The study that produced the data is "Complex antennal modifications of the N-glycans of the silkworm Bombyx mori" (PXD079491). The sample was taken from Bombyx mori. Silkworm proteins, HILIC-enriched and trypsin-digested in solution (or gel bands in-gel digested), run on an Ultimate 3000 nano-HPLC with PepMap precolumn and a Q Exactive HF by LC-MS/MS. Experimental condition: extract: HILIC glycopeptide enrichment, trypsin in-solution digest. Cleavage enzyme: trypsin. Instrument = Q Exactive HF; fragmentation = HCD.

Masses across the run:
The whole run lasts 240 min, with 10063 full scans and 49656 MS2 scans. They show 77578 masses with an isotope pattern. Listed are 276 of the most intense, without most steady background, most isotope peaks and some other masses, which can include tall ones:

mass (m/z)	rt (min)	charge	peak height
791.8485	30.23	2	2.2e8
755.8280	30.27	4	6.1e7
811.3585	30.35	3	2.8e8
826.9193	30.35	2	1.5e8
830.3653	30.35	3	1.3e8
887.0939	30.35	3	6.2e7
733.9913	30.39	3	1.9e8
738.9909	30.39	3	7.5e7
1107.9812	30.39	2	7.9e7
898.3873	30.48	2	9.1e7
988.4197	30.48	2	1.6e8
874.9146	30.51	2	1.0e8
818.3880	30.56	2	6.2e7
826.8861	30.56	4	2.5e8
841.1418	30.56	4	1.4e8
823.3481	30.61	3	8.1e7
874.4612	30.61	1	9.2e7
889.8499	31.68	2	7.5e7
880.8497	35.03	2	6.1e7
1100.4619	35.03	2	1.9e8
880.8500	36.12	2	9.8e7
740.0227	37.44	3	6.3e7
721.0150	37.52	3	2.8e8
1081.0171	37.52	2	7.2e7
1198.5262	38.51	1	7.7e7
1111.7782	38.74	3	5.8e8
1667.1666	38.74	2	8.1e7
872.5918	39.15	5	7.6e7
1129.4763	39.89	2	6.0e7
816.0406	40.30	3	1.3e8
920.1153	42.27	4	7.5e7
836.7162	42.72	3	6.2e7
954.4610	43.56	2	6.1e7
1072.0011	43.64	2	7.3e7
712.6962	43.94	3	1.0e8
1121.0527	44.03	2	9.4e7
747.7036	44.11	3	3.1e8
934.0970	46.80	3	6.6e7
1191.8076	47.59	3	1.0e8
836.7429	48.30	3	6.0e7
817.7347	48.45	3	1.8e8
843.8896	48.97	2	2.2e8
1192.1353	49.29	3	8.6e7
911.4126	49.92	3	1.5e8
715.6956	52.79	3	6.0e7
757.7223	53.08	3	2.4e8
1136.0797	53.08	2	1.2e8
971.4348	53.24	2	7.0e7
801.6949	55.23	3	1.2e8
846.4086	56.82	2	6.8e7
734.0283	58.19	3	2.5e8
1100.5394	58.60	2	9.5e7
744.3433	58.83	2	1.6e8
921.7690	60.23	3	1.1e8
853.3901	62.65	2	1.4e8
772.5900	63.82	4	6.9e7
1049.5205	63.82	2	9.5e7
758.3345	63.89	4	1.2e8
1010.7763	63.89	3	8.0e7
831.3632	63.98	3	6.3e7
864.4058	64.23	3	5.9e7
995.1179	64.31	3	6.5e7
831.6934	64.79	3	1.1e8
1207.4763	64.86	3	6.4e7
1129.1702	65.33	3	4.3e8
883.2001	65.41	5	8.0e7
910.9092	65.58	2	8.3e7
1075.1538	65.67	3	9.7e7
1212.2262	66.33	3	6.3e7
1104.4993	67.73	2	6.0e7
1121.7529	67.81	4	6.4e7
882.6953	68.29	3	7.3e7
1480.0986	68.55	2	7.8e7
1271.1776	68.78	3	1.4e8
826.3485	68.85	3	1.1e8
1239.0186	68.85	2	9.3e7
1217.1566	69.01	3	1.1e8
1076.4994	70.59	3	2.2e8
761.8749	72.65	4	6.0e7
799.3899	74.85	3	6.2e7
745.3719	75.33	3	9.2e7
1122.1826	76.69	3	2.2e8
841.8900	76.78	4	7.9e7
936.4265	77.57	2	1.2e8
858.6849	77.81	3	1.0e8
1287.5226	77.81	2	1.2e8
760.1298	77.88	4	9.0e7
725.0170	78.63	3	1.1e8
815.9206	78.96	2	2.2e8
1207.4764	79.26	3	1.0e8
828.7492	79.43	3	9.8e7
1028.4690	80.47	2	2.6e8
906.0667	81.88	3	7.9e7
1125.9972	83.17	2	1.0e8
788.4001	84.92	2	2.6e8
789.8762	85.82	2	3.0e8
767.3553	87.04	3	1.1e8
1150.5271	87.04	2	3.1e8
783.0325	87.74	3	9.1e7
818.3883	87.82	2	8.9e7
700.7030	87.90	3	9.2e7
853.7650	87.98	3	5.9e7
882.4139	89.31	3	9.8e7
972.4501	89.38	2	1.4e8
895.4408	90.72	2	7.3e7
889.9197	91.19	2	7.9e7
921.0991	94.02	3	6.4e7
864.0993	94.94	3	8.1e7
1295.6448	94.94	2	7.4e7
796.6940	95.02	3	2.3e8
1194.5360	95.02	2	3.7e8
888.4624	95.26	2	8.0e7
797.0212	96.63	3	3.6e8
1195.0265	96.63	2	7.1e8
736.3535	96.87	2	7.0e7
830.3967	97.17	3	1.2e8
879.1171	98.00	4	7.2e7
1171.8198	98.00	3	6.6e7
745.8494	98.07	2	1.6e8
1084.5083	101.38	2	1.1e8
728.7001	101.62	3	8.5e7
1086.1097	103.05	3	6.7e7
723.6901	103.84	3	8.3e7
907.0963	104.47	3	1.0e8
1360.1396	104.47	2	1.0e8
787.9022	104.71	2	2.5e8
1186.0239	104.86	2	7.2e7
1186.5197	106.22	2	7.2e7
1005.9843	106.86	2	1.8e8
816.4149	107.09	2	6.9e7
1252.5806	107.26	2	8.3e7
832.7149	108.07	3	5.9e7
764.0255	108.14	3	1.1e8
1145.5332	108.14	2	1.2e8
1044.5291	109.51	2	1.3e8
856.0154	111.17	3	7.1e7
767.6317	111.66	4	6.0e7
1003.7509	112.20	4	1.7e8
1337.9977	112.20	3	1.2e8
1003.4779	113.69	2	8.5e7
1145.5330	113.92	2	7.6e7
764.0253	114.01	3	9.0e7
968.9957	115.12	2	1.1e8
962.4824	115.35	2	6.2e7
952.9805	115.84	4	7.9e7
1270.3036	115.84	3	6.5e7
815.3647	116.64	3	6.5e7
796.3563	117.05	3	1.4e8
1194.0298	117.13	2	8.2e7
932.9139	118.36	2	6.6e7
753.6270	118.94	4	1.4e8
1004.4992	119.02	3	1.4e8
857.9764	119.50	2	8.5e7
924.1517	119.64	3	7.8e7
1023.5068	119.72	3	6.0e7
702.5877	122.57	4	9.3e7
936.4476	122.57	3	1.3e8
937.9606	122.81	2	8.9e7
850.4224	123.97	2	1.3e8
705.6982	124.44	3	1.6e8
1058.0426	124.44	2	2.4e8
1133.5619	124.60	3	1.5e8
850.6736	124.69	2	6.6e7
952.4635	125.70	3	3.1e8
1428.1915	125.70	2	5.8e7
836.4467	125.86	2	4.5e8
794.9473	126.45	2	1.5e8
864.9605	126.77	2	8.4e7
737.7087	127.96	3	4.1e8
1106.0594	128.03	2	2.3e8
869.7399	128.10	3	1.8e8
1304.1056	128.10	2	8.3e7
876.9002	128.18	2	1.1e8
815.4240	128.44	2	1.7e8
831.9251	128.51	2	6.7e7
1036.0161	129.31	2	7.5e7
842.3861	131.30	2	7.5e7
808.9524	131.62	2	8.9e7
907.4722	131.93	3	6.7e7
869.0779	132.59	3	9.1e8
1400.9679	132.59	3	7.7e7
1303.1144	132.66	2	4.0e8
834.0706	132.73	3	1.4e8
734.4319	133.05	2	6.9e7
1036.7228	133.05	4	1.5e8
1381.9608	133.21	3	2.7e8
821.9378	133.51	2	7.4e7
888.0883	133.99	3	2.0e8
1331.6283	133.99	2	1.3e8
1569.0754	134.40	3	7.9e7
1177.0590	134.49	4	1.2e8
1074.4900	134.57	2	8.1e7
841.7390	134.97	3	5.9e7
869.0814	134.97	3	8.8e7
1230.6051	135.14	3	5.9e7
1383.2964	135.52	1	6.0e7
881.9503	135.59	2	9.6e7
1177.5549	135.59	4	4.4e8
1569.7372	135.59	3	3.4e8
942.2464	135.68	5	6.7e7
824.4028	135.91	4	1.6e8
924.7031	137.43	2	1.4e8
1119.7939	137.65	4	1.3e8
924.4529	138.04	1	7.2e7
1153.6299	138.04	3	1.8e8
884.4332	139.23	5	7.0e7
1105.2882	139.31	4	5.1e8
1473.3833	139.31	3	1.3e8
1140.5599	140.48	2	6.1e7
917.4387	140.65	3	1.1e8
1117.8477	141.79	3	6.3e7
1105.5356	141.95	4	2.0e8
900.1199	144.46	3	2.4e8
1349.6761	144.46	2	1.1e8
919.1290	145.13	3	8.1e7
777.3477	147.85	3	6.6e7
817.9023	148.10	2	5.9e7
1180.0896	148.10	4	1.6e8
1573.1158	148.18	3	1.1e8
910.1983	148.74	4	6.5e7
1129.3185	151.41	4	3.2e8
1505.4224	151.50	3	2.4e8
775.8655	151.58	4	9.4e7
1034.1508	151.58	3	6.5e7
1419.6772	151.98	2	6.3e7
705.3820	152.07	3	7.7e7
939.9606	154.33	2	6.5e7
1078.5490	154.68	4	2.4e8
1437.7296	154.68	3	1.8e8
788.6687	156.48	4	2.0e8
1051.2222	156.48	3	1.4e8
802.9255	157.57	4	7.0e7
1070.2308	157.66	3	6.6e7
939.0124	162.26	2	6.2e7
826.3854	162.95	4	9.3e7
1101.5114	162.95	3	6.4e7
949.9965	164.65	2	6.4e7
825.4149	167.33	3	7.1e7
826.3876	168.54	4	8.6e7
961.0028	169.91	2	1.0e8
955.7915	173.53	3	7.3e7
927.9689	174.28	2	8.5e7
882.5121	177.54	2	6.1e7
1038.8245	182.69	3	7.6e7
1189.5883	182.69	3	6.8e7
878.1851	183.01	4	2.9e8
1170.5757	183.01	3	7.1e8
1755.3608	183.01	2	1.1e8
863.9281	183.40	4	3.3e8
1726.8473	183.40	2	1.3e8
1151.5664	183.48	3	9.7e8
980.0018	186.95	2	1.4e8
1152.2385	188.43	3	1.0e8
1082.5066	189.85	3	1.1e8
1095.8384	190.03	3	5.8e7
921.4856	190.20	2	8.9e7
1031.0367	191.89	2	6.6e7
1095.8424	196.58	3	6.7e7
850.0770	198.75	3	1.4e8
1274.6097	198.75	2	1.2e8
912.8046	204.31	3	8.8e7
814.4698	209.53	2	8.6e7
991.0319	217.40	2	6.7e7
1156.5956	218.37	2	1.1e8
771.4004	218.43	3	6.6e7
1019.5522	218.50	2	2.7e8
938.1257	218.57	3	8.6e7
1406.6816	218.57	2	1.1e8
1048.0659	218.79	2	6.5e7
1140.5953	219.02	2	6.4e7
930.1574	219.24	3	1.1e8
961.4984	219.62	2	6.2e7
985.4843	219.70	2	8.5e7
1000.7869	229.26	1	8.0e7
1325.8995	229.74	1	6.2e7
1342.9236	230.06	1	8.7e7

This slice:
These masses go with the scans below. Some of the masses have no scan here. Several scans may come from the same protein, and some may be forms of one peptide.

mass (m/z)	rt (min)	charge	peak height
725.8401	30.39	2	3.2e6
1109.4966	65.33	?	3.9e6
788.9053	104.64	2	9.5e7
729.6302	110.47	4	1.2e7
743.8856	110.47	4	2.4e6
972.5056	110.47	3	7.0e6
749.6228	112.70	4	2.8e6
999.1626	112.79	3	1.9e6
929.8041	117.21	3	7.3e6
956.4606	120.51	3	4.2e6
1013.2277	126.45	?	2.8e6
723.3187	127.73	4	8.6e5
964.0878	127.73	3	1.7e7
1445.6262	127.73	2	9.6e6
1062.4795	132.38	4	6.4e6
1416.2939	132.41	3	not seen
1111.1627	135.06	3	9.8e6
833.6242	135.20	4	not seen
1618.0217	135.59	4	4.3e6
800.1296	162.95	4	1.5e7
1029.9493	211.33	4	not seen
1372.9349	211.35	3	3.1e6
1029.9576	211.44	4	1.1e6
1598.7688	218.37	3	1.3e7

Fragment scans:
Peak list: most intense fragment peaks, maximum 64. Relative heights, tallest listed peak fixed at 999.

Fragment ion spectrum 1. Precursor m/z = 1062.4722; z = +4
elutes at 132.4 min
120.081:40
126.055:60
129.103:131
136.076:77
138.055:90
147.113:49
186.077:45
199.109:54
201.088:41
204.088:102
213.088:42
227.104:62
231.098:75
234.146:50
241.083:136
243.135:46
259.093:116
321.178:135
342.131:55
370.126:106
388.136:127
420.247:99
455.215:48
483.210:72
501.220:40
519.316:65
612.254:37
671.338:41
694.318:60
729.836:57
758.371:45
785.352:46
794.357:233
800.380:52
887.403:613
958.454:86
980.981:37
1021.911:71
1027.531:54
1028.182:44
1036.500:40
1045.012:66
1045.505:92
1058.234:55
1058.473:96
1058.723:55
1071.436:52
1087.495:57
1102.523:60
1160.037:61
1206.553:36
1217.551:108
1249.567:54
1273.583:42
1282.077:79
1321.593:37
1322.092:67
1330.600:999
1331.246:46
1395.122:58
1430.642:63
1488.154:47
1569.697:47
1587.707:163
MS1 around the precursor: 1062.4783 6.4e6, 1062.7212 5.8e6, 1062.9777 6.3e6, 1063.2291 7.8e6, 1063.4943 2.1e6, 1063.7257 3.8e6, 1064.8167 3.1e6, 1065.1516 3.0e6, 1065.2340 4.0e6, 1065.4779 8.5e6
Marked peaks: y1 at 147.113; y2 at 234.146; y3 at 321.178; y4 at 420.247; y5 at 519.316; y17^2 at 980.981; y18^2 at 1045.012; y19^2 at 1102.523; y20^2 at 1160.037; y21^2 at 1217.551; y22^2 at 1282.077; y23^2 at 1330.600; y23^3 at 887.403; y24^2 at 1395.122; y25^2 at 1430.642; y26^2 at 1488.154; y32^3 at 1206.553; y33^3 at 1249.567; b2 at 259.093; b3 at 388.136; b4 at 501.220; b12^2 at 694.318; b13^2 at 729.836; b14 at 1587.707; b14^2 at 794.357; y1-18 at 129.103; y18-17^2 at 1036.500; y23-18^2 at 1321.593; y23-17^2 at 1322.092; b2-18 at 241.083; b3-18 at 370.126; b4-18 at 483.210; b5-18 at 612.254; b14-18 at 1569.697; b14-18^2 at 785.352; b19-17^2 at 1071.436; a2 at 231.098; internal-EP-28 at 199.109; internal-AE at 201.088; internal-EP at 227.104; internal-EI at 243.135; internal-PED at 342.131; y18^2+i at 1045.505
Hits:
1. EEEIESAKENLDAEPEDDDQNEENRLEEAEEVVVSSK	very high, 99%

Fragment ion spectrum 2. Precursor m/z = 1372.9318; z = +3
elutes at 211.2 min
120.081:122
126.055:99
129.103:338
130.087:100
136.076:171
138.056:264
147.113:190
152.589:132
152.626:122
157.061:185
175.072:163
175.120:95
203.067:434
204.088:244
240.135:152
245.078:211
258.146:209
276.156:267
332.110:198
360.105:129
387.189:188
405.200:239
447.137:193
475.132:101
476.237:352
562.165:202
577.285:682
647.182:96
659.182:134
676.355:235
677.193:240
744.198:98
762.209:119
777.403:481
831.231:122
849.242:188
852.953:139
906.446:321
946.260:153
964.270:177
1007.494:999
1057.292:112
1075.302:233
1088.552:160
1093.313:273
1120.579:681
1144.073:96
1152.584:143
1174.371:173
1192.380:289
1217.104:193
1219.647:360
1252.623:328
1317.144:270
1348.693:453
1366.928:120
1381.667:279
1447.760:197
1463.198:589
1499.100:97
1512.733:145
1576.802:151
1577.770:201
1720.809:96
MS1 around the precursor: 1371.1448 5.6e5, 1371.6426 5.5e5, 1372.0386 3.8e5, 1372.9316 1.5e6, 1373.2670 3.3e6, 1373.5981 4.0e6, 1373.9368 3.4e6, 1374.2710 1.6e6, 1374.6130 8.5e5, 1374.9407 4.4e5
Marked peaks: none made
Hits: no reliable match

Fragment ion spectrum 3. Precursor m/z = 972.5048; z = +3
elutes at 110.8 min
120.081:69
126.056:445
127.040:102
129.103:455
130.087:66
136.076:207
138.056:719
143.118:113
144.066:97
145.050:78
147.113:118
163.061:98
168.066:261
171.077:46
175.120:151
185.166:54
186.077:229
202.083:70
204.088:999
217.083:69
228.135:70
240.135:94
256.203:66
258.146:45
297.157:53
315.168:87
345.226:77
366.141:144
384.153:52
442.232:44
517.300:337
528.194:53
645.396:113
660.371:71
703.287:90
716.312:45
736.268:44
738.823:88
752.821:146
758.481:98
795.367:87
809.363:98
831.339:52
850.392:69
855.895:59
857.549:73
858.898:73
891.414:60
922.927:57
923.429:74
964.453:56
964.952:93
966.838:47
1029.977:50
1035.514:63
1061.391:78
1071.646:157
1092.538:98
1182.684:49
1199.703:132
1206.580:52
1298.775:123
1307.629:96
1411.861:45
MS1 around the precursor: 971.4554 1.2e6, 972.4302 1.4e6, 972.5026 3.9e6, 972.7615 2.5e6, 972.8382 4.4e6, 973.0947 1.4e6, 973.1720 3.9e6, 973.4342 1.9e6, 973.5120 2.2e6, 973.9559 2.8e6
Marked peaks: y1 at 147.113; y5 at 517.300; y6 at 645.396; y7 at 758.481; y8 at 857.549; y10 at 1071.646; y11 at 1199.703; y12 at 1298.775; y13 at 1411.861; b2 at 258.146; b6 at 716.312; b7 at 831.339; b9 at 1061.391; b12^2 at 703.287; b13^2 at 752.821; b14^2 at 809.363; b15^2 at 858.898; b16^2 at 922.927; b18^2 at 1029.977; y1-18 at 129.103; y1-17 at 130.087; y11-17 at 1182.684; b2-18 at 240.135; b15-17^2 at 850.392; internal-VQVD at 442.232; b16^2+i at 923.429
Hits:
1. KEAEEEDDDKSEVIVQVDVLKPSSVK	very high, 99%

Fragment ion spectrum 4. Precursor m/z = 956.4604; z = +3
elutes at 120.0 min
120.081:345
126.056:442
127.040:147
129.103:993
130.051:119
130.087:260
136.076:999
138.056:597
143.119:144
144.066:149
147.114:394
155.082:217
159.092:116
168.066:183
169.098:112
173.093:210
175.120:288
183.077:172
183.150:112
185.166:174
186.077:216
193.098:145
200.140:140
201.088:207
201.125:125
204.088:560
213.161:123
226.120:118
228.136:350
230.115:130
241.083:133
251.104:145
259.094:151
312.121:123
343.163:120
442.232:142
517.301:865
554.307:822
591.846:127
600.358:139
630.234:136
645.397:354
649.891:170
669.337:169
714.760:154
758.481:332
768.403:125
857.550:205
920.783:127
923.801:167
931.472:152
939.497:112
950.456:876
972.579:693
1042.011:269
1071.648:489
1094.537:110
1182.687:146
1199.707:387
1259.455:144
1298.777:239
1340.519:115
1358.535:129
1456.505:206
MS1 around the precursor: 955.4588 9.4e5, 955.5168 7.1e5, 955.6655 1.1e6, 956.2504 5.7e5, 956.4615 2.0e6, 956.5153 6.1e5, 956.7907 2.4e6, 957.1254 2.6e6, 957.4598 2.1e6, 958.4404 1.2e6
Against scan 3, the neutral mass is about 48.13 Da lighter. Recurring here: that scan's y1, y5, y6, y7, y8, y10, y11 and y12.
Marked peaks: y1 at 147.114; y5 at 517.301; y6 at 645.397; y7 at 758.481; y8 at 857.550; y9 at 972.579; y10 at 1071.648; y11 at 1199.707; y11^2 at 600.358; y12 at 1298.777; y12^2 at 649.891; b2 at 201.088; b12 at 1456.505; y1-18 at 129.103; y1-17 at 130.087; y11-17 at 1182.687; y11-17^2 at 591.846; b2-18 at 183.077; b3-18 at 312.121; b11-98 at 1259.455; b11-98^2 at 630.234; b12-98 at 1358.535; a2 at 173.093; precursor-98^3 at 923.801; precursor-18^3 at 950.456; internal-VI-28 at 185.166; internal-VQ-28 at 200.140; internal-VI at 213.161; internal-VQ at 228.136; internal-EE-18 at 241.083; internal-EE at 259.094; internal-QVD at 343.163; internal-VQVD at 442.232
Hits:
1. EAEEEDDDKS[Phospho]EVIVQVDVLKPSSVK	moderate, 80%
2. other	very low, 20%

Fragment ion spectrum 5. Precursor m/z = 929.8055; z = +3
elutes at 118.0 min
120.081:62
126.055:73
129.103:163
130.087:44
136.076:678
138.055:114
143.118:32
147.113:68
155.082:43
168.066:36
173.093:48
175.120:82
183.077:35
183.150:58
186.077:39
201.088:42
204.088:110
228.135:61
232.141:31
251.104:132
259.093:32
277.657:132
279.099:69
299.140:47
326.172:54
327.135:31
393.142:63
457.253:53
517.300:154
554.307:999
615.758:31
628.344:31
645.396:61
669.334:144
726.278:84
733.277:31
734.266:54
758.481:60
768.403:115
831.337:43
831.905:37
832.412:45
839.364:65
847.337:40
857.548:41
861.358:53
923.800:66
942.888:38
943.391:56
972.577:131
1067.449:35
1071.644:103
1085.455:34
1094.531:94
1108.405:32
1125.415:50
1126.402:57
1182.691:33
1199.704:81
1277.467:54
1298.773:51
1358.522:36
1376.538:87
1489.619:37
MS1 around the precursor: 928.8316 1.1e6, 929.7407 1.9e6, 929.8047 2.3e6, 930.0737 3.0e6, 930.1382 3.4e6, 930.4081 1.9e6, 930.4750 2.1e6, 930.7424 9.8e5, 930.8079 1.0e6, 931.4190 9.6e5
Against scan 3, this peptide measures about 128.10 Da lighter. The peaks in common include that scan's y1, y5, y6, y7, y8, y10, y11 and y12.
Marked peaks: y1 at 147.113; y5 at 517.300; y6 at 645.396; y7 at 758.481; y8 at 857.548; y9 at 972.577; y10 at 1071.644; y11 at 1199.704; y12 at 1298.773; b2 at 201.088; b11 at 1277.467; b12 at 1376.538; b13 at 1489.619; y1-18 at 129.103; y1-17 at 130.087; b2-18 at 183.077; b12-18 at 1358.522; a2 at 173.093; precursor-18^3 at 923.800
Hits:
1. EAEEEDDDKSEVIVQVDVLKPSSVK	very high, 99%

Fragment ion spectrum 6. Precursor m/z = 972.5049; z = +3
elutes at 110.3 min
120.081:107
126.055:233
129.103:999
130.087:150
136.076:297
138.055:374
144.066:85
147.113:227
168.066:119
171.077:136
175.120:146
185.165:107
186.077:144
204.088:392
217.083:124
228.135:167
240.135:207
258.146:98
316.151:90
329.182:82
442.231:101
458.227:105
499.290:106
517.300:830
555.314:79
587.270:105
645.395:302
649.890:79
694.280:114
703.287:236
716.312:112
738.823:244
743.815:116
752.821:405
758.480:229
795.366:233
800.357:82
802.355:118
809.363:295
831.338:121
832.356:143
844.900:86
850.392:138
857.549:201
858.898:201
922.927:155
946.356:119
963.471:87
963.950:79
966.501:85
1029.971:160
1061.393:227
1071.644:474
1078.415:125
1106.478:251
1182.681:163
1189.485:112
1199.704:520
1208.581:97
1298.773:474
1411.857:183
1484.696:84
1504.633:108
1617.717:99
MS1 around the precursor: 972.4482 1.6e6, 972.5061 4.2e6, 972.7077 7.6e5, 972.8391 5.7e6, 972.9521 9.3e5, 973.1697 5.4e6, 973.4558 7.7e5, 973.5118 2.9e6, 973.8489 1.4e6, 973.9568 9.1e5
Same precursor as scan 3. Recurring here: scan 3's y5, y6, y7, y8, y10, y11, y12 and y13.
Marked peaks: y1 at 147.113; y5 at 517.300; y6 at 645.395; y7 at 758.480; y8 at 857.549; y10 at 1071.644; y11 at 1199.704; y12 at 1298.773; y12^2 at 649.890; y13 at 1411.857; b2 at 258.146; b3 at 329.182; b4 at 458.227; b5 at 587.270; b6 at 716.312; b7 at 831.338; b9 at 1061.393; b10 at 1189.485; b12^2 at 703.287; b13 at 1504.633; b13^2 at 752.821; b14 at 1617.717; b14^2 at 809.363; b15^2 at 858.898; b16^2 at 922.927; b18^2 at 1029.971; y1-18 at 129.103; y1-17 at 130.087; y5-18 at 499.290; y11-17 at 1182.681; b2-18 at 240.135; b12-18^2 at 694.280; b13-18^2 at 743.815; b14-18^2 at 800.357; b17-17^2 at 963.950; precursor-18^3 at 966.501; internal-SE at 217.083; internal-VQ at 228.135; internal-SEV at 316.151; internal-VQVD at 442.231
Hits:
1. KEAEEEDDDKSEVIVQVDVLKPSSVK	very high, 99%

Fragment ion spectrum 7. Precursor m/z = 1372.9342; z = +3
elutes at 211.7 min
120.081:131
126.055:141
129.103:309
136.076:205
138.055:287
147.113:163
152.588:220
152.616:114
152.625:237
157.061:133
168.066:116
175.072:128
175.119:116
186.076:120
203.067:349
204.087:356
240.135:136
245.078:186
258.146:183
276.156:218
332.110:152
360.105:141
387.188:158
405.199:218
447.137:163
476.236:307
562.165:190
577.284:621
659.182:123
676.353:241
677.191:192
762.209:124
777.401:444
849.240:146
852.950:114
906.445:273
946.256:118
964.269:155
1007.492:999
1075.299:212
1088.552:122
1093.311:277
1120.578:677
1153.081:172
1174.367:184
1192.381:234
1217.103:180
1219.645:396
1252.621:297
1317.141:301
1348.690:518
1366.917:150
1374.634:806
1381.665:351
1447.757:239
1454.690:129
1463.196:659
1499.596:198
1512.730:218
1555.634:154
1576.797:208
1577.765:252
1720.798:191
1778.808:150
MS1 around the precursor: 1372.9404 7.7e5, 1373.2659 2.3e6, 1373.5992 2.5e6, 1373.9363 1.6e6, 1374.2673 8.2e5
Marked peaks: none made
Hits: unassigned

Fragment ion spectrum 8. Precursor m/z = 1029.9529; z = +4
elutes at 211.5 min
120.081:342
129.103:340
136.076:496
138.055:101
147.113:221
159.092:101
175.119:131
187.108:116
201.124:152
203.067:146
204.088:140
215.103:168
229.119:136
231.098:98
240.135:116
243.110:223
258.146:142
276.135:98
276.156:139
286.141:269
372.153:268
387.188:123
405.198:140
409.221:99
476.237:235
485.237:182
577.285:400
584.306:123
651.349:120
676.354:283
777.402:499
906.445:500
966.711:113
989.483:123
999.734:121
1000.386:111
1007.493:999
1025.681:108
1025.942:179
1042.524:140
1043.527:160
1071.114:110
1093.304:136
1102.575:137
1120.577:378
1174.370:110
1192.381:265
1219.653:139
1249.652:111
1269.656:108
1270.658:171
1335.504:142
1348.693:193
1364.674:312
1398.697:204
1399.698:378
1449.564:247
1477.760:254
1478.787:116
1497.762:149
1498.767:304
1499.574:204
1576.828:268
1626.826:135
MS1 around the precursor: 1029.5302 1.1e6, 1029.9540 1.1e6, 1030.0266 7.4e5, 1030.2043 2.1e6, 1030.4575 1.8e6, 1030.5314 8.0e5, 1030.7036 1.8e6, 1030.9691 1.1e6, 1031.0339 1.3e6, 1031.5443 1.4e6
Marked peaks: none made
Hits: no peptide assigned

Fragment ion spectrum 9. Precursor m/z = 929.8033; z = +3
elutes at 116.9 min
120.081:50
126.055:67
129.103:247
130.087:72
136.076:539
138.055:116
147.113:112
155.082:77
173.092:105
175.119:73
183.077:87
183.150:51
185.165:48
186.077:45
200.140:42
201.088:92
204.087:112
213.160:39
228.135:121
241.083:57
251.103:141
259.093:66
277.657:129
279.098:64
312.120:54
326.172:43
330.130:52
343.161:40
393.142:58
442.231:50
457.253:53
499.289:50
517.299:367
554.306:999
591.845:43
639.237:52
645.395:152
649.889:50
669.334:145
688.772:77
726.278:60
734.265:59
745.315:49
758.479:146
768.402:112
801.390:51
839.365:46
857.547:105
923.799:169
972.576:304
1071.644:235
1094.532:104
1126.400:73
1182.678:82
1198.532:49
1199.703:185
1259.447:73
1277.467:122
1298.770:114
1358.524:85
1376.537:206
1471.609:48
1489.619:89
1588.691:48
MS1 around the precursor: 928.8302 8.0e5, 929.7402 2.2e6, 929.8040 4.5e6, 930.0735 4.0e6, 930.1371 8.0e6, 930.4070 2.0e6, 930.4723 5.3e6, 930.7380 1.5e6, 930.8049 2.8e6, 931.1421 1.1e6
The same precursor as scan 5. Shared peaks include scan 5's y5, y6, y7, y8, y9, y10, y11 and y12.
Marked peaks: y1 at 147.113; y5 at 517.299; y6 at 645.395; y7 at 758.479; y8 at 857.547; y9 at 972.576; y10 at 1071.644; y11 at 1199.703; y12 at 1298.770; y12^2 at 649.889; b2 at 201.088; b3 at 330.130; b11 at 1277.467; b11^2 at 639.237; b12 at 1376.537; b12^2 at 688.772; b13 at 1489.619; b13^2 at 745.315; b14 at 1588.691; y1-18 at 129.103; y1-17 at 130.087; y5-18 at 499.289; y11-17 at 1182.678; y11-17^2 at 591.845; b2-18 at 183.077; b3-18 at 312.120; b11-18 at 1259.447; b12-18 at 1358.524; b13-18 at 1471.609; a2 at 173.092; precursor-18^3 at 923.799; internal-VI-28 at 185.165; internal-VQ-28 at 200.140; internal-VI at 213.160; internal-VQ at 228.135; internal-EE-18 at 241.083; internal-EE at 259.093; internal-QVD at 343.161; internal-VQVD at 442.231
Hits:
1. EAEEEDDDKSEVIVQVDVLKPSSVK	very high, 99%

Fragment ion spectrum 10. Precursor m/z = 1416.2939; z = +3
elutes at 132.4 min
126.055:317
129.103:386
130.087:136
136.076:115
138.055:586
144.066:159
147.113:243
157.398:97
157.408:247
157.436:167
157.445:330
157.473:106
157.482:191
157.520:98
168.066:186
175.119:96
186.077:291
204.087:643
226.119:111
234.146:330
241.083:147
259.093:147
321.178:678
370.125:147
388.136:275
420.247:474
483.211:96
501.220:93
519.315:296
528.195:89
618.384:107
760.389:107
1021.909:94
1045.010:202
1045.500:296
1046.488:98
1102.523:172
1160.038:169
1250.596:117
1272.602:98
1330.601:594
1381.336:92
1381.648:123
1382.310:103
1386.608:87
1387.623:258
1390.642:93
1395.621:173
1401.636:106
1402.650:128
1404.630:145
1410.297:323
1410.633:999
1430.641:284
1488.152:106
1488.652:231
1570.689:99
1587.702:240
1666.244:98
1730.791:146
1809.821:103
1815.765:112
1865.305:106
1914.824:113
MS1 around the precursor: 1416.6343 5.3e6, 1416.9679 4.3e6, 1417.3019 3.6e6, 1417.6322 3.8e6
The same neutral mass as scan 1, at another charge and at about the same time. The peaks in common include scan 1's y4, y5, y18^2, y19^2, y20^2, y23^2, y25^2 and y26^2.
Marked peaks: y1 at 147.113; y2 at 234.146; y3 at 321.178; y4 at 420.247; y5 at 519.315; y6 at 618.384; y18^2 at 1045.010; y19^2 at 1102.523; y20^2 at 1160.038; y23^2 at 1330.601; y25^2 at 1430.641; y26^2 at 1488.152; y29^2 at 1666.244; b2 at 259.093; b3 at 388.136; b4 at 501.220; b11 at 1272.602; b12 at 1387.623; b14 at 1587.702; y1-18 at 129.103; y1-17 at 130.087; y24-17^2 at 1386.608; b2-18 at 241.083; b3-18 at 370.125; b4-18 at 483.211; b14-17 at 1570.689; precursor-18^3 at 1410.297; precursor-17^3 at 1410.633; y26^2+i at 1488.652
Hits:
1. EEEIESAKENLDAEPEDDDQNEENRLEEAEEVVVSSK	high, 90%

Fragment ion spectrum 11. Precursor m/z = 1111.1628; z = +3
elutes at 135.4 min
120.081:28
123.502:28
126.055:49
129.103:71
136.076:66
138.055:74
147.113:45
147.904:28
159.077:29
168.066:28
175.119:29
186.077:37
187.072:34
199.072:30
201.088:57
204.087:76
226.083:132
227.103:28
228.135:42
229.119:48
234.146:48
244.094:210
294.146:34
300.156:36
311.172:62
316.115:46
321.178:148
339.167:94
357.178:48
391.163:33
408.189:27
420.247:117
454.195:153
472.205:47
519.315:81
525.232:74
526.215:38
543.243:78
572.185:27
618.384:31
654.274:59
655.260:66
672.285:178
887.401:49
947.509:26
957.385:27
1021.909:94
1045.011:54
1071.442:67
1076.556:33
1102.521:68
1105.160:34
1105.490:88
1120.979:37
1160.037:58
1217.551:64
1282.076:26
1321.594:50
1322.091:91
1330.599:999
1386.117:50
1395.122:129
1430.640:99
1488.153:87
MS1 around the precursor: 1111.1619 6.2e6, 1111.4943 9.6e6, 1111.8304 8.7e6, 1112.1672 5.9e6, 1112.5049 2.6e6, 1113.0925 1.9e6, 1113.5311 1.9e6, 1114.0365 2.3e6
Against scan 1, the neutral mass is about 915.39 Da lighter. Recurring here: that scan's y19^2, y20^2, y21^2, y22^2, y23^2, y24^2, y25^2 and y26^2.
Marked peaks: y1 at 147.113; y2 at 234.146; y3 at 321.178; y4 at 420.247; y5 at 519.315; y6 at 618.384; y9 at 947.509; y10 at 1076.556; y18^2 at 1045.011; y19^2 at 1102.521; y20^2 at 1160.037; y21^2 at 1217.551; y22^2 at 1282.076; y23^2 at 1330.599; y24^2 at 1395.122; y25^2 at 1430.640; y26^2 at 1488.153; b2 at 244.094; b3 at 357.178; b4 at 472.205; b5 at 543.243; b6 at 672.285; y1-18 at 129.103; y23-18^2 at 1321.594; y23-17^2 at 1322.091; y24-18^2 at 1386.117; b2-18 at 226.083; b3-18 at 339.167; b4-18 at 454.195; b5-18 at 525.232; b5-17 at 526.215; b6-18 at 654.274; b6-17 at 655.260; precursor-18^3 at 1105.160; precursor-17^3 at 1105.490; internal-DA-28 at 159.077; internal-DA at 187.072; internal-AE at 201.088; internal-EP at 227.103; internal-NL at 228.135; internal-LD at 229.119; internal-LDA at 300.156; internal-DAE at 316.115; internal-PEDDD at 572.185
Hits:
1. ENLDAEPEDDDQNEENRLEEAEEVVVSSK	very high, 99%

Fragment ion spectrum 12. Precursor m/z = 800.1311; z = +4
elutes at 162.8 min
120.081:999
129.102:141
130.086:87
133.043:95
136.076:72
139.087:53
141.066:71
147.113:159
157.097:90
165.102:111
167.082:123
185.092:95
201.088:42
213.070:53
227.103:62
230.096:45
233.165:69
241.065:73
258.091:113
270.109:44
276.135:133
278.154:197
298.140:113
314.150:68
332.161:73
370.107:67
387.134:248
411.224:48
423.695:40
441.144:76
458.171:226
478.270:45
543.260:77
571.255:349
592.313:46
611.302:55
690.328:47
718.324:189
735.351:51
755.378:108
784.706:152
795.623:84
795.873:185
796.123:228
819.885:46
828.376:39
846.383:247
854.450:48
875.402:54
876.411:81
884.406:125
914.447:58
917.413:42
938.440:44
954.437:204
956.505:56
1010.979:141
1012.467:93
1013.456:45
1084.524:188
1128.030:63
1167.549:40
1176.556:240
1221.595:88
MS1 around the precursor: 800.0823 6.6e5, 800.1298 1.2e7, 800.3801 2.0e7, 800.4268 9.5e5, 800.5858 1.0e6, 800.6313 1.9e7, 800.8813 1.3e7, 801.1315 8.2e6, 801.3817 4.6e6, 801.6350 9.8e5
Marked peaks: y1 at 147.113; y2 at 278.154; y4 at 478.270; y5 at 592.313; y6 at 755.378; y7 at 854.450; y10 at 1221.595; y10^2 at 611.302; y14^2 at 819.885; y15^2 at 884.406; y18^3 at 690.328; y20^2 at 1128.030; y21^2 at 1176.556; y21^3 at 784.706; y23^3 at 876.411; b2 at 258.091; b3 at 387.134; b4 at 458.171; b5 at 571.255; b6 at 718.324; b7 at 846.383; y1-18 at 129.102; y1-17 at 130.086; y15-18^2 at 875.402; y21-18^2 at 1167.549; b7-18 at 828.376; b9-18 at 1012.467; a1 at 133.043; a2 at 230.096; a5 at 543.260; precursor-18^4 at 795.623; precursor-17^4 at 795.873; internal-PS-28 at 157.097; internal-PS-18 at 167.082; internal-PS at 185.092; internal-EA at 201.088; internal-PE at 227.103; internal-FQ at 276.135; internal-PEA at 298.140; internal-PEAL at 411.224; imm(F) at 120.081; imm(Y) at 136.076; precursor-17^4+i at 796.123
Hits:
1. C[Carbamidomethyl]PEALFQPSVLGMESC[Carbamidomethyl]GIHETVYNSIMK	moderate, 75%
2. other	very low, 25%

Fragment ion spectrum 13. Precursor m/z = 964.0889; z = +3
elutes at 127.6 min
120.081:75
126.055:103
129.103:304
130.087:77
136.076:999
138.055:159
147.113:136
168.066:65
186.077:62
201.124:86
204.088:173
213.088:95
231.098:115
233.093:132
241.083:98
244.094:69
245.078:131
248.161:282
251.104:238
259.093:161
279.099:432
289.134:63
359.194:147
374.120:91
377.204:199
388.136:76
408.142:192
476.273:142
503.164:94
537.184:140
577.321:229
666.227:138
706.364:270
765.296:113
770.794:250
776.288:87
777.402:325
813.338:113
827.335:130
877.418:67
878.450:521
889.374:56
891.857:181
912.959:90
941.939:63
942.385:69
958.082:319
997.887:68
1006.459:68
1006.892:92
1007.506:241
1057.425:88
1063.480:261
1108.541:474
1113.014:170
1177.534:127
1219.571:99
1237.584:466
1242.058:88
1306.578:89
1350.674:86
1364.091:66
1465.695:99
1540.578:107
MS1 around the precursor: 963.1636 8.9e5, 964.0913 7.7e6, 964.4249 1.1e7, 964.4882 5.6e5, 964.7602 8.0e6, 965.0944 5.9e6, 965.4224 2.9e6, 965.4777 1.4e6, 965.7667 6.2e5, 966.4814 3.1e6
Marked peaks: y1 at 147.113; y2 at 248.161; y3 at 377.204; y4 at 476.273; y5 at 577.321; y6 at 706.364; y7 at 777.402; y8 at 878.450; y10 at 1108.541; y11 at 1237.584; y12 at 1350.674; y13 at 1465.695; y15^2 at 877.418; y16^2 at 941.939; y17^2 at 1006.459; y18^2 at 1063.480; y19^2 at 1113.014; y20^2 at 1177.534; y21^2 at 1242.058; y22^2 at 1306.578; y23^2 at 1364.091; b2 at 279.099; b3 at 408.142; b4 at 537.184; b5 at 666.227; b6 at 765.296; b12 at 1540.578; b12^2 at 770.794; b13^2 at 827.335; b14^2 at 891.857; b15^2 at 942.385; b17^2 at 1057.425; y1-18 at 129.103; y1-17 at 130.087; y3-18 at 359.194; y11-18 at 1219.571; a2 at 251.104; precursor-18^3 at 958.082; internal-TV at 201.124; internal-ET-18 at 213.088; internal-ET at 231.098; internal-EE-18 at 241.083; internal-NE at 244.094; internal-DE at 245.078; internal-EE at 259.093; internal-C[Carbamidomethyl]K at 289.134; internal-DEE at 374.120; internal-EEE at 388.136; internal-DEEE at 503.164; imm(Y) at 136.076
Hits:
1. YDEEEVNEEC[Carbamidomethyl]KDIETETAETVETK	very high, 99%

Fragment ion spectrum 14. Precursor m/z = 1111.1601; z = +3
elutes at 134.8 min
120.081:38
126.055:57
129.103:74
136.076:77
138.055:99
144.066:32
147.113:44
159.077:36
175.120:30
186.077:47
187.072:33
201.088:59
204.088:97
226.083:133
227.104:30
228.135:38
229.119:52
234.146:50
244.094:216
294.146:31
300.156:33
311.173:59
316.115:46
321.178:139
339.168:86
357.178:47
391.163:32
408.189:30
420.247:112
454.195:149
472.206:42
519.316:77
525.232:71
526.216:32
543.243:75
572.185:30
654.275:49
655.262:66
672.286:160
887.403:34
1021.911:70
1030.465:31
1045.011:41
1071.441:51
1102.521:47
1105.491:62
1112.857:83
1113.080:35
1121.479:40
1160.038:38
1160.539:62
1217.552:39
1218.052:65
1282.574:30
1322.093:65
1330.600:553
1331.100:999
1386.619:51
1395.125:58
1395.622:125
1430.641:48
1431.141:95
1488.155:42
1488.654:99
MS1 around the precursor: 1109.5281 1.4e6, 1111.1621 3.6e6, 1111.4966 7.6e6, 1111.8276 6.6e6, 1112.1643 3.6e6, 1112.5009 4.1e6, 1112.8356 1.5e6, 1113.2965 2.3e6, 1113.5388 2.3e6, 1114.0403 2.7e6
Same precursor as scan 11. Shared peaks include that scan's y18^2, y19^2, y20^2, y21^2, y23^2, y24^2, y25^2 and y26^2.
Marked peaks: y1 at 147.113; y2 at 234.146; y3 at 321.178; y4 at 420.247; y5 at 519.316; y18^2 at 1045.011; y19^2 at 1102.521; y20^2 at 1160.038; y21^2 at 1217.552; y23^2 at 1330.600; y24^2 at 1395.125; y25^2 at 1430.641; y26^2 at 1488.155; b2 at 244.094; b3 at 357.178; b4 at 472.206; b5 at 543.243; b6 at 672.286; y1-18 at 129.103; y23-17^2 at 1322.093; y24-17^2 at 1386.619; b2-18 at 226.083; b3-18 at 339.168; b4-18 at 454.195; b5-18 at 525.232; b5-17 at 526.216; b6-18 at 654.275; b6-17 at 655.262; precursor-17^3 at 1105.491; internal-DA-28 at 159.077; internal-DA at 187.072; internal-AE at 201.088; internal-EP at 227.104; internal-NL at 228.135; internal-LD at 229.119; internal-LDA at 300.156; internal-DAE at 316.115; internal-PEDDD at 572.185; y20^2+i at 1160.539; y21^2+i at 1218.052; y23^2+i at 1331.100; y24^2+i at 1395.622; y25^2+i at 1431.141; y26^2+i at 1488.654
Hits:
1. ENLDAEPEDDDQNEENRLEEAEEVVVSSK	very high, 99%

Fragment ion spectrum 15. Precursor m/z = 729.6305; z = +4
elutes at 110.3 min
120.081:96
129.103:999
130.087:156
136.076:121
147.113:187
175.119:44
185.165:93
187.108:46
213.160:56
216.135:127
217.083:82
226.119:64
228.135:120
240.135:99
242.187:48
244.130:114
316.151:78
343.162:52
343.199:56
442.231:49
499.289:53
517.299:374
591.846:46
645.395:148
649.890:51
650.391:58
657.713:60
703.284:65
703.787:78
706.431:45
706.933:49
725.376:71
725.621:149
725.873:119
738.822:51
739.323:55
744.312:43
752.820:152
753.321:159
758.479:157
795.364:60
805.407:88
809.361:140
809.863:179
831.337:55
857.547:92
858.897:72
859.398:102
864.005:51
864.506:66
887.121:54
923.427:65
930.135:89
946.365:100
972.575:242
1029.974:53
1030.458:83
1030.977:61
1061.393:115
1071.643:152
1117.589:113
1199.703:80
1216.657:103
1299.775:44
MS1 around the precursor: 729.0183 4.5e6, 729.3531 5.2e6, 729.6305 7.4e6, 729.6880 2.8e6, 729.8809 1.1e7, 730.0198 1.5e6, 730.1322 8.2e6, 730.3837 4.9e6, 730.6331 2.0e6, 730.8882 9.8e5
Same neutral mass as scan 6, in a different charge state and at about the same time. Shared peaks include that scan's y1, y5, y6, y7, y8, y10, y11 and y12^2.
Marked peaks: y1 at 147.113; y5 at 517.299; y6 at 645.395; y7 at 758.479; y8 at 857.547; y9 at 972.575; y10 at 1071.643; y11 at 1199.703; y12^2 at 649.890; y13^2 at 706.431; y16^2 at 864.005; b7 at 831.337; b8 at 946.365; b9 at 1061.393; b12^2 at 703.284; b13^2 at 752.820; b14^2 at 809.361; b15^2 at 858.897; b18^2 at 1029.974; y1-18 at 129.103; y1-17 at 130.087; y5-18 at 499.289; y11-17^2 at 591.846; b2-18 at 240.135; b13-17^2 at 744.312; internal-VI-28 at 185.165; internal-SV at 187.108; internal-VI at 213.160; internal-KS at 216.135; internal-SE at 217.083; internal-VQ at 228.135; internal-LK at 242.187; internal-DK at 244.130; internal-SEV at 316.151; internal-QVD at 343.162; internal-VQVD at 442.231; y12^2+i at 650.391; b12^2+i at 703.787; y13^2+i at 706.933; b13^2+i at 753.321; b14^2+i at 809.863; b15^2+i at 859.398; y16^2+i at 864.506
Hits:
1. KEAEEEDDDKSEVIVQVDVLKPSSVK	very high, 99%

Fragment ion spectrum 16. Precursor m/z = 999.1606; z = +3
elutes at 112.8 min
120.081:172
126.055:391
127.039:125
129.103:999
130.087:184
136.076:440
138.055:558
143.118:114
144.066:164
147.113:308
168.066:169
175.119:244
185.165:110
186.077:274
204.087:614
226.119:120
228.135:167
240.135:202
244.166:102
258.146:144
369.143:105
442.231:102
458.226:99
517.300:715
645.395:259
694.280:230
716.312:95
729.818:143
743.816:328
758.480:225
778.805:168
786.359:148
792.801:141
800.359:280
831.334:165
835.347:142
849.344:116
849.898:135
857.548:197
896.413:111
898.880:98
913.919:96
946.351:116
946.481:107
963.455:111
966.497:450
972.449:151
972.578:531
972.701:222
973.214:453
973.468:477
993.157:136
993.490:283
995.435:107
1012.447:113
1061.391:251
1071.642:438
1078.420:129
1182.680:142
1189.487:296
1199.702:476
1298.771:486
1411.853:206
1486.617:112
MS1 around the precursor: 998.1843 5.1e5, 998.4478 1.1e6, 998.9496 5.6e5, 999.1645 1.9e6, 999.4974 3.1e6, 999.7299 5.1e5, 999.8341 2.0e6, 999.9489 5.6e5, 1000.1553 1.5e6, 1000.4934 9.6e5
Compared with scan 15, this peptide measures about 79.97 Da heavier. Shared peaks include scan 15's y1, y5, y6, y7, y8, y9, y10 and y11. Moved by the same mass, divided by the ion's charge: scan 15's b13^2 to 792.801, b14^2 to 849.344, b15^2 to 898.880.
Marked peaks: y1 at 147.113; y5 at 517.300; y6 at 645.395; y7 at 758.480; y8 at 857.548; y9 at 972.578; y10 at 1071.642; y11 at 1199.702; y12 at 1298.771; y13 at 1411.853; b2 at 258.146; b4 at 458.226; b6 at 716.312; b7 at 831.334; b9 at 1061.391; b10 at 1189.487; b13^2 at 792.801; b14^2 at 849.344; b15^2 at 898.880; b17^2 at 1012.447; y1-18 at 129.103; y1-17 at 130.087; y11-17 at 1182.680; b2-18 at 240.135; b12-98^2 at 694.280; b13-98 at 1486.617; b13-98^2 at 743.816; b14-98^2 at 800.359; b15-98^2 at 849.898; b16-98^2 at 913.919; b17-98^2 at 963.455; precursor-98^3 at 966.497; precursor-18^3 at 993.157; internal-VQ at 228.135; internal-VQVD at 442.231; precursor-18^3+i at 993.490
Hits:
1. KEAEEEDDDKS[Phospho]EVIVQVDVLKPSSVK	very high, 98%

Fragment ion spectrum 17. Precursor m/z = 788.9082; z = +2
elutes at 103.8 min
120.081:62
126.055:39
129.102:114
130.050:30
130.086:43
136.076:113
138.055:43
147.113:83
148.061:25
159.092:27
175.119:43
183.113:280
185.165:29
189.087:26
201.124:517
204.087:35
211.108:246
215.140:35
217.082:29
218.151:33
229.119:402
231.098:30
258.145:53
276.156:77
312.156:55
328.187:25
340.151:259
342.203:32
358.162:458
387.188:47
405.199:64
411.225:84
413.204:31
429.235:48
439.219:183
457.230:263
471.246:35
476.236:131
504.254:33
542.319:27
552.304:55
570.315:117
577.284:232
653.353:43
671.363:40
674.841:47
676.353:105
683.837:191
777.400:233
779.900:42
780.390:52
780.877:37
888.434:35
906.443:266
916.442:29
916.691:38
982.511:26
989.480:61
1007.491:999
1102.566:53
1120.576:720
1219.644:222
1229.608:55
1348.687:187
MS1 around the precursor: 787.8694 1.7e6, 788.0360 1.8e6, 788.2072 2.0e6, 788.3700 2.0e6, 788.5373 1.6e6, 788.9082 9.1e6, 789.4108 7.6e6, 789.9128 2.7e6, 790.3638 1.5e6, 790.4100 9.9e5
Marked peaks: y1 at 147.113; y2 at 276.156; y3 at 405.199; y4 at 476.236; y5 at 577.284; y6 at 676.353; y7 at 777.400; y8 at 906.443; y9 at 1007.491; y9^2 at 504.254; y10 at 1120.576; y11 at 1219.644; y12 at 1348.687; y12^2 at 674.841; b2 at 229.119; b3 at 358.162; b4 at 457.230; b5 at 570.315; b6 at 671.363; y1-18 at 129.102; y1-17 at 130.086; y2-18 at 258.145; y3-18 at 387.188; y8-18 at 888.434; y9-18 at 989.480; y10-18 at 1102.566; b2-18 at 211.108; b3-18 at 340.151; b4-18 at 439.219; b5-18 at 552.304; b6-18 at 653.353; b9-18 at 982.511; a2 at 201.124; a4 at 429.235; a5 at 542.319; precursor-18^2 at 779.900; precursor-17^2 at 780.390; internal-IT at 215.140; internal-TE at 231.098; internal-VEV at 328.187; internal-EVI at 342.203
Hits:
1. EVEVITETVTAEEK	very high, 99%

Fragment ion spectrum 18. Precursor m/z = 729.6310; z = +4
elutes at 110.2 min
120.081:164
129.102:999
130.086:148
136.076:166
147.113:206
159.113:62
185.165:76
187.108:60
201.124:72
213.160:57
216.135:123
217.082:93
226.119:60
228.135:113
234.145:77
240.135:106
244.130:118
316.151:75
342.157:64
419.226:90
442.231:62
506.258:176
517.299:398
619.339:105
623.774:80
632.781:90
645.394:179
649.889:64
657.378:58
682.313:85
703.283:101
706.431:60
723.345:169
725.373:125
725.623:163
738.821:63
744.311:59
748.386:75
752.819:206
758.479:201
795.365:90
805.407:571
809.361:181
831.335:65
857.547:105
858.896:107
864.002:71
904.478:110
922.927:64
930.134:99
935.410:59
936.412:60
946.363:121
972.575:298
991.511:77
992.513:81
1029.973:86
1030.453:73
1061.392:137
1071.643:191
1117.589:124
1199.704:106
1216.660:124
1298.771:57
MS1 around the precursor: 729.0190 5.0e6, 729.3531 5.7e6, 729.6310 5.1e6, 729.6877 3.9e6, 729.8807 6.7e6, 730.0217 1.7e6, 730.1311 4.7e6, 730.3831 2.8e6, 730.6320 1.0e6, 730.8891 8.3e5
The same precursor as scan 15 and at about the same time. Shared peaks include that scan's y7, y8, y9, y10, y11, y12^2, y13^2 and y16^2.
Marked peaks: y1 at 147.113; y5 at 517.299; y6 at 645.394; y7 at 758.479; y8 at 857.547; y9 at 972.575; y10 at 1071.643; y11 at 1199.704; y12 at 1298.771; y12^2 at 649.889; y13^2 at 706.431; y16^2 at 864.002; y18^3 at 657.378; b7 at 831.335; b8 at 946.363; b9 at 1061.392; b12^2 at 703.283; b13^2 at 752.819; b14^2 at 809.361; b15^2 at 858.896; b16^2 at 922.927; b18^2 at 1029.973; y1-18 at 129.102; y1-17 at 130.086; b2-18 at 240.135; b13-17^2 at 744.311; precursor-17^4 at 725.373; internal-SV-28 at 159.113; internal-VI-28 at 185.165; internal-SV at 187.108; internal-VI at 213.160; internal-KS at 216.135; internal-SE at 217.082; internal-VQ at 228.135; internal-DK at 244.130; internal-SEV at 316.151; internal-VQVD at 442.231; precursor-17^4+i at 725.623
Hits:
1. KEAEEEDDDKSEVIVQVDVLKPSSVK	very high, 98%

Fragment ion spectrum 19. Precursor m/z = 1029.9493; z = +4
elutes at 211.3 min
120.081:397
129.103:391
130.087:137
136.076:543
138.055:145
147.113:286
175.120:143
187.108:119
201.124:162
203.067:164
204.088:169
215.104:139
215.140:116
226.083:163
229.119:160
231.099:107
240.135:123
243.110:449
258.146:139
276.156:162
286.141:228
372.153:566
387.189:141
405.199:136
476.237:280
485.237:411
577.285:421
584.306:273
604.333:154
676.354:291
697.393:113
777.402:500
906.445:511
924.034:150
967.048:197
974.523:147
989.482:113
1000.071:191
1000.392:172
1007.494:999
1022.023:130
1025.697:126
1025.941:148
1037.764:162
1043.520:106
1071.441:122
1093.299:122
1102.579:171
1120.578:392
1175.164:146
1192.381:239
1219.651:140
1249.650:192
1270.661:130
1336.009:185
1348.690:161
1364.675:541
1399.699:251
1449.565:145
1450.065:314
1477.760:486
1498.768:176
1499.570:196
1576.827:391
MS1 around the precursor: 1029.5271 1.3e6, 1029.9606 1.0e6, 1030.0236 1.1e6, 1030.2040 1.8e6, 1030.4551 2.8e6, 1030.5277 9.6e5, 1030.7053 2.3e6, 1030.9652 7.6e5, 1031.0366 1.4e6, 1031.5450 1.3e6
Marked peaks: none made
Hits: unknown

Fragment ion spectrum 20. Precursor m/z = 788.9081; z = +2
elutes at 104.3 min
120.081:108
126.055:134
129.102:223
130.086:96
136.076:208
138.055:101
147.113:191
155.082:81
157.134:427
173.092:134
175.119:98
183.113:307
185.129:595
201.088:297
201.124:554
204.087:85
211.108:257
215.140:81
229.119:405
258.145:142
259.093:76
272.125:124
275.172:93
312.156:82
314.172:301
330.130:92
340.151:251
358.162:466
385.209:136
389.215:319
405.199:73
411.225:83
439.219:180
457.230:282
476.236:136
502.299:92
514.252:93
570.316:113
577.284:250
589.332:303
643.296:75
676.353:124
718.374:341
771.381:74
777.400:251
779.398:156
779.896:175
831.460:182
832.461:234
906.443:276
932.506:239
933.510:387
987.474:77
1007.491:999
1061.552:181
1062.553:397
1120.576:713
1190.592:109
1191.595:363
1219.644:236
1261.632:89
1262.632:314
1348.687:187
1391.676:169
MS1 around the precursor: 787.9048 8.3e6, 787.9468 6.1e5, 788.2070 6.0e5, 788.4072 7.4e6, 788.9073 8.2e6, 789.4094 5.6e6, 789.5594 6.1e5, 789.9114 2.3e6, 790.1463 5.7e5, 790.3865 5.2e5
Same precursor as scan 17. Shared peaks include that scan's y5, y6, y7, y8, y9, y10, y11 and y12.
Marked peaks: y1 at 147.113; y3 at 405.199; y4 at 476.236; y5 at 577.284; y6 at 676.353; y7 at 777.400; y8 at 906.443; y9 at 1007.491; y10 at 1120.576; y11 at 1219.644; y12 at 1348.687; b2 at 229.119; b3 at 358.162; b4 at 457.230; b5 at 570.316; y1-18 at 129.102; y1-17 at 130.086; y2-18 at 258.145; b2-18 at 211.108; b3-18 at 340.151; b4-18 at 439.219; a2 at 201.124; precursor-18^2 at 779.896; internal-TA-18 at 155.082; internal-TA at 173.092; internal-AE at 201.088; internal-IT at 215.140; internal-EE at 259.093; internal-AEE at 330.130
Hits:
1. EVEVITETVTAEEK	very high, 99%
Probably co-isolated: LAEAEETIESLNQK, charge 2, m/z 787.90; its peaks: b2 at 185.129; y2 at 275.172; b3 at 314.172; b4 at 385.209; y3 at 389.215; y4 at 502.299; b5 at 514.252; y5 at 589.332; b6 at 643.296; y6 at 718.374; y7 at 831.460; y8 at 932.506; y9 at 1061.552; y10 at 1190.592; y11 at 1261.632

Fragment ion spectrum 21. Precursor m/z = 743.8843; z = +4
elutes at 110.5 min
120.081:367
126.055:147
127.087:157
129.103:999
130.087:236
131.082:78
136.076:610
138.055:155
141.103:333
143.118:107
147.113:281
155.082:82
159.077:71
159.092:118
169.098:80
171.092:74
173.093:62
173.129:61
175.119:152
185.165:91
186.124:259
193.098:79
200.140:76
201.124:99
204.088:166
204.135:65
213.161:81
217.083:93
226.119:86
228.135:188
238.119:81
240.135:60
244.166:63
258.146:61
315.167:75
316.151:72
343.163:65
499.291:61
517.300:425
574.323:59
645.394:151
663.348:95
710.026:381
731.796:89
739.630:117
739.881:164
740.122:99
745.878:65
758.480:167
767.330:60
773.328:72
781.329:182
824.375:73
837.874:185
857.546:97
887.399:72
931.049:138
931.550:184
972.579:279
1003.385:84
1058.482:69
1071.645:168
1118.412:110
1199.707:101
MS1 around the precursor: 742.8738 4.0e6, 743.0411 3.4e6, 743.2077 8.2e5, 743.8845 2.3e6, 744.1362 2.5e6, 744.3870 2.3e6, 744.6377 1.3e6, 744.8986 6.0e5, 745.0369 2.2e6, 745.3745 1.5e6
Compared with scan 18, this peptide measures about 57.01 Da heavier. Shared peaks include scan 18's y1, y5, y6, y7, y8, y9, y10 and y11. Shifted by that mass, divided by the ion's charge: that scan's b8 to 1003.385, b9 to 1118.412, b12^2 to 731.796, b13^2 to 781.329, b14^2 to 837.874.
Marked peaks: y1 at 147.113; y5 at 517.300; y6 at 645.394; y7 at 758.480; y8 at 857.546; y9 at 972.579; y10 at 1071.645; y11 at 1199.707; b1 at 186.124; b2 at 315.167; b6 at 773.328; b8 at 1003.385; b9 at 1118.412; b12^2 at 731.796; b13^2 at 781.329; b14^2 at 837.874; b15^2 at 887.399; b18^2 at 1058.482; y1-18 at 129.103; y1-17 at 130.087; y5-18 at 499.291; precursor-17^4 at 739.630; internal-SEV at 316.151; internal-QVD at 343.163; precursor-17^4+i at 739.881
Hits:
1. [Carbamidomethyl]-KEAEEEDDDKSEVIVQVDVLKPSSVK	low, 55%
2. K[Carbamidomethyl]EAEEEDDDKSEVIVQVDVLKPSSVK	very low, 10%
3. other	very low, 35%
Too few site-determining ions to place the modification firmly.

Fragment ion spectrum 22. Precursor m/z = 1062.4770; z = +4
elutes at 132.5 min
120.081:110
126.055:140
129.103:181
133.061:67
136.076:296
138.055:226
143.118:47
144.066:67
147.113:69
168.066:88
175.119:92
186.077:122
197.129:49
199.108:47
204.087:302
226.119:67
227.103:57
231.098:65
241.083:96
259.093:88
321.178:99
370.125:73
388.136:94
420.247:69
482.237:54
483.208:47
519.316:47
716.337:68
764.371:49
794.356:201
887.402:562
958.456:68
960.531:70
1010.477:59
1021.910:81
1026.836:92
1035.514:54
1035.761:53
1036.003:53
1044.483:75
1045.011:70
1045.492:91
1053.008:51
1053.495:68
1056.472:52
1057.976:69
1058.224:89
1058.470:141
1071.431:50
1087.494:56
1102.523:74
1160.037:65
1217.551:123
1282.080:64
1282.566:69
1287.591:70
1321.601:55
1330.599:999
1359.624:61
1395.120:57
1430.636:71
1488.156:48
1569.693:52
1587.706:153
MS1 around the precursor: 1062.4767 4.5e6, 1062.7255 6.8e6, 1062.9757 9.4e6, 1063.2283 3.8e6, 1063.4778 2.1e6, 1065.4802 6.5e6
Same neutral mass as scan 10, at another charge and at about the same time. The peaks in common include that scan's y4, y5, y18^2, y19^2, y20^2, y23^2, y25^2 and y26^2.
Marked peaks: y1 at 147.113; y3 at 321.178; y4 at 420.247; y5 at 519.316; y18^2 at 1045.011; y19^2 at 1102.523; y20^2 at 1160.037; y21^2 at 1217.551; y22^2 at 1282.080; y23^2 at 1330.599; y23^3 at 887.402; y24^2 at 1395.120; y25^2 at 1430.636; y26^2 at 1488.156; b2 at 259.093; b3 at 388.136; b14 at 1587.706; b14^2 at 794.356; y1-18 at 129.103; y18-18^2 at 1036.003; y23-18^2 at 1321.601; b2-18 at 241.083; b3-18 at 370.125; b4-18 at 483.208; b14-18 at 1569.693; b19-17^2 at 1071.431; a2 at 231.098; precursor-18^4 at 1057.976; precursor-17^4 at 1058.224; internal-EP-28 at 199.108; internal-EP at 227.103; precursor-17^4+i at 1058.470
Hits:
1. EEEIESAKENLDAEPEDDDQNEENRLEEAEEVVVSSK	high, 90%

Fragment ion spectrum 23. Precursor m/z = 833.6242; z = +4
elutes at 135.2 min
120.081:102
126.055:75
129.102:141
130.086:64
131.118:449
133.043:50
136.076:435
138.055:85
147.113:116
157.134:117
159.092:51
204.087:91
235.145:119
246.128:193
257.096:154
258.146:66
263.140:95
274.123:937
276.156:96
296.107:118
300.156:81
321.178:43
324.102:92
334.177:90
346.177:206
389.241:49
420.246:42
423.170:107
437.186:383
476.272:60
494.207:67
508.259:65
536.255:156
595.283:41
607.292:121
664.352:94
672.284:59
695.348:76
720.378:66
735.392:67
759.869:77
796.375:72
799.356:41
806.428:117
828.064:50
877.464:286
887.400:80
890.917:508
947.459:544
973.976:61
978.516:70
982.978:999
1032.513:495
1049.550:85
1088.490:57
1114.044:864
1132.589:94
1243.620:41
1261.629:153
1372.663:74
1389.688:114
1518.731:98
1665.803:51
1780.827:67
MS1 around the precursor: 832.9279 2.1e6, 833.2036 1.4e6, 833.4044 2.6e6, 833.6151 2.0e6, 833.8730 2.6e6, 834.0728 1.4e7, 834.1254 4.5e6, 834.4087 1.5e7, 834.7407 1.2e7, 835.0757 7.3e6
The same neutral mass as scan 11, in a different charge state and at about the same time. The peaks in common include scan 11's b6, y1, y3 and y4.
Marked peaks: y1 at 147.113; y3 at 321.178; y4 at 420.246; y23^3 at 887.400; b6 at 672.284; y1-18 at 129.102; y1-17 at 130.086
Hits:
1. ENLDAEPEDDDQNEENRLEEAEEVVVSSK	low, 60%
2. other	low, 40%

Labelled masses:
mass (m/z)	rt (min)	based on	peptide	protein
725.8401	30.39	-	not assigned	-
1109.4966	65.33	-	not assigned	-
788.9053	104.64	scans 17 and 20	EVEVITETVTAEEK	Uncharacterized protein (A0A8R2ATU7)
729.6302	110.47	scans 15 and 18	KEAEEEDDDKSEVIVQVDVLKPSSVK	Uncharacterized protein (A0A8R2ATU7)
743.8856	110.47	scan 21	[Carbamidomethyl]-KEAEEEDDDKSEVIVQVDVLKPSSVK (uncertain)	Uncharacterized protein (A0A8R2ATU7), if the peptide is right
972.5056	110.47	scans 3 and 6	KEAEEEDDDKSEVIVQVDVLKPSSVK	Uncharacterized protein (A0A8R2ATU7)
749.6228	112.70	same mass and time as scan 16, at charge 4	KEAEEEDDDKS[Phospho]EVIVQVDVLKPSSVK	Uncharacterized protein (A0A8R2ATU7)
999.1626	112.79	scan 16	KEAEEEDDDKS[Phospho]EVIVQVDVLKPSSVK	Uncharacterized protein (A0A8R2ATU7)
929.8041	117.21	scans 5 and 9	EAEEEDDDKSEVIVQVDVLKPSSVK	Uncharacterized protein (A0A8R2ATU7)
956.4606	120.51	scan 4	EAEEEDDDKS[Phospho]EVIVQVDVLKPSSVK (uncertain)	Uncharacterized protein (A0A8R2ATU7), if the peptide is right
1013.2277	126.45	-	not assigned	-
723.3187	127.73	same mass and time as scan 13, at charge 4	YDEEEVNEEC[Carbamidomethyl]KDIETETAETVETK	Uncharacterized protein (A0A8R2ATU7)
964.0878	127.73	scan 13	YDEEEVNEEC[Carbamidomethyl]KDIETETAETVETK	Uncharacterized protein (A0A8R2ATU7)
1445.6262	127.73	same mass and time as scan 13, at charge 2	YDEEEVNEEC[Carbamidomethyl]KDIETETAETVETK	Uncharacterized protein (A0A8R2ATU7)
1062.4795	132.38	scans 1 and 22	EEEIESAKENLDAEPEDDDQNEENRLEEAEEVVVSSK	Uncharacterized protein (A0A8R2ATU7)
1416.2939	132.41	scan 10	EEEIESAKENLDAEPEDDDQNEENRLEEAEEVVVSSK	Uncharacterized protein (A0A8R2ATU7)
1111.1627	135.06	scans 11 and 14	ENLDAEPEDDDQNEENRLEEAEEVVVSSK	Uncharacterized protein (A0A8R2ATU7)
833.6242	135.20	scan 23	ENLDAEPEDDDQNEENRLEEAEEVVVSSK (uncertain)	Uncharacterized protein (A0A8R2ATU7), if the peptide is right
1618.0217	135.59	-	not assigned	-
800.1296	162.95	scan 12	C[Carbamidomethyl]PEALFQPSVLGMESC[Carbamidomethyl]GIHETVYNSIMK (uncertain)	-
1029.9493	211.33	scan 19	not assigned	-
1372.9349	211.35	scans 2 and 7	not assigned	-
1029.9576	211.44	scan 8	not assigned	-
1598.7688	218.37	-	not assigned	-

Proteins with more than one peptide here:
- Scans 1, 3, 5, 6, 9, 10, 11, 13, 14, 15, 16, 17, 18, 20 and 22: 6 peptides of Uncharacterized protein (A0A8R2ATU7). These scans cover residues 492-528 and 561-624 of its 1321 residues. Scans 4, 21 and 23 may belong here too.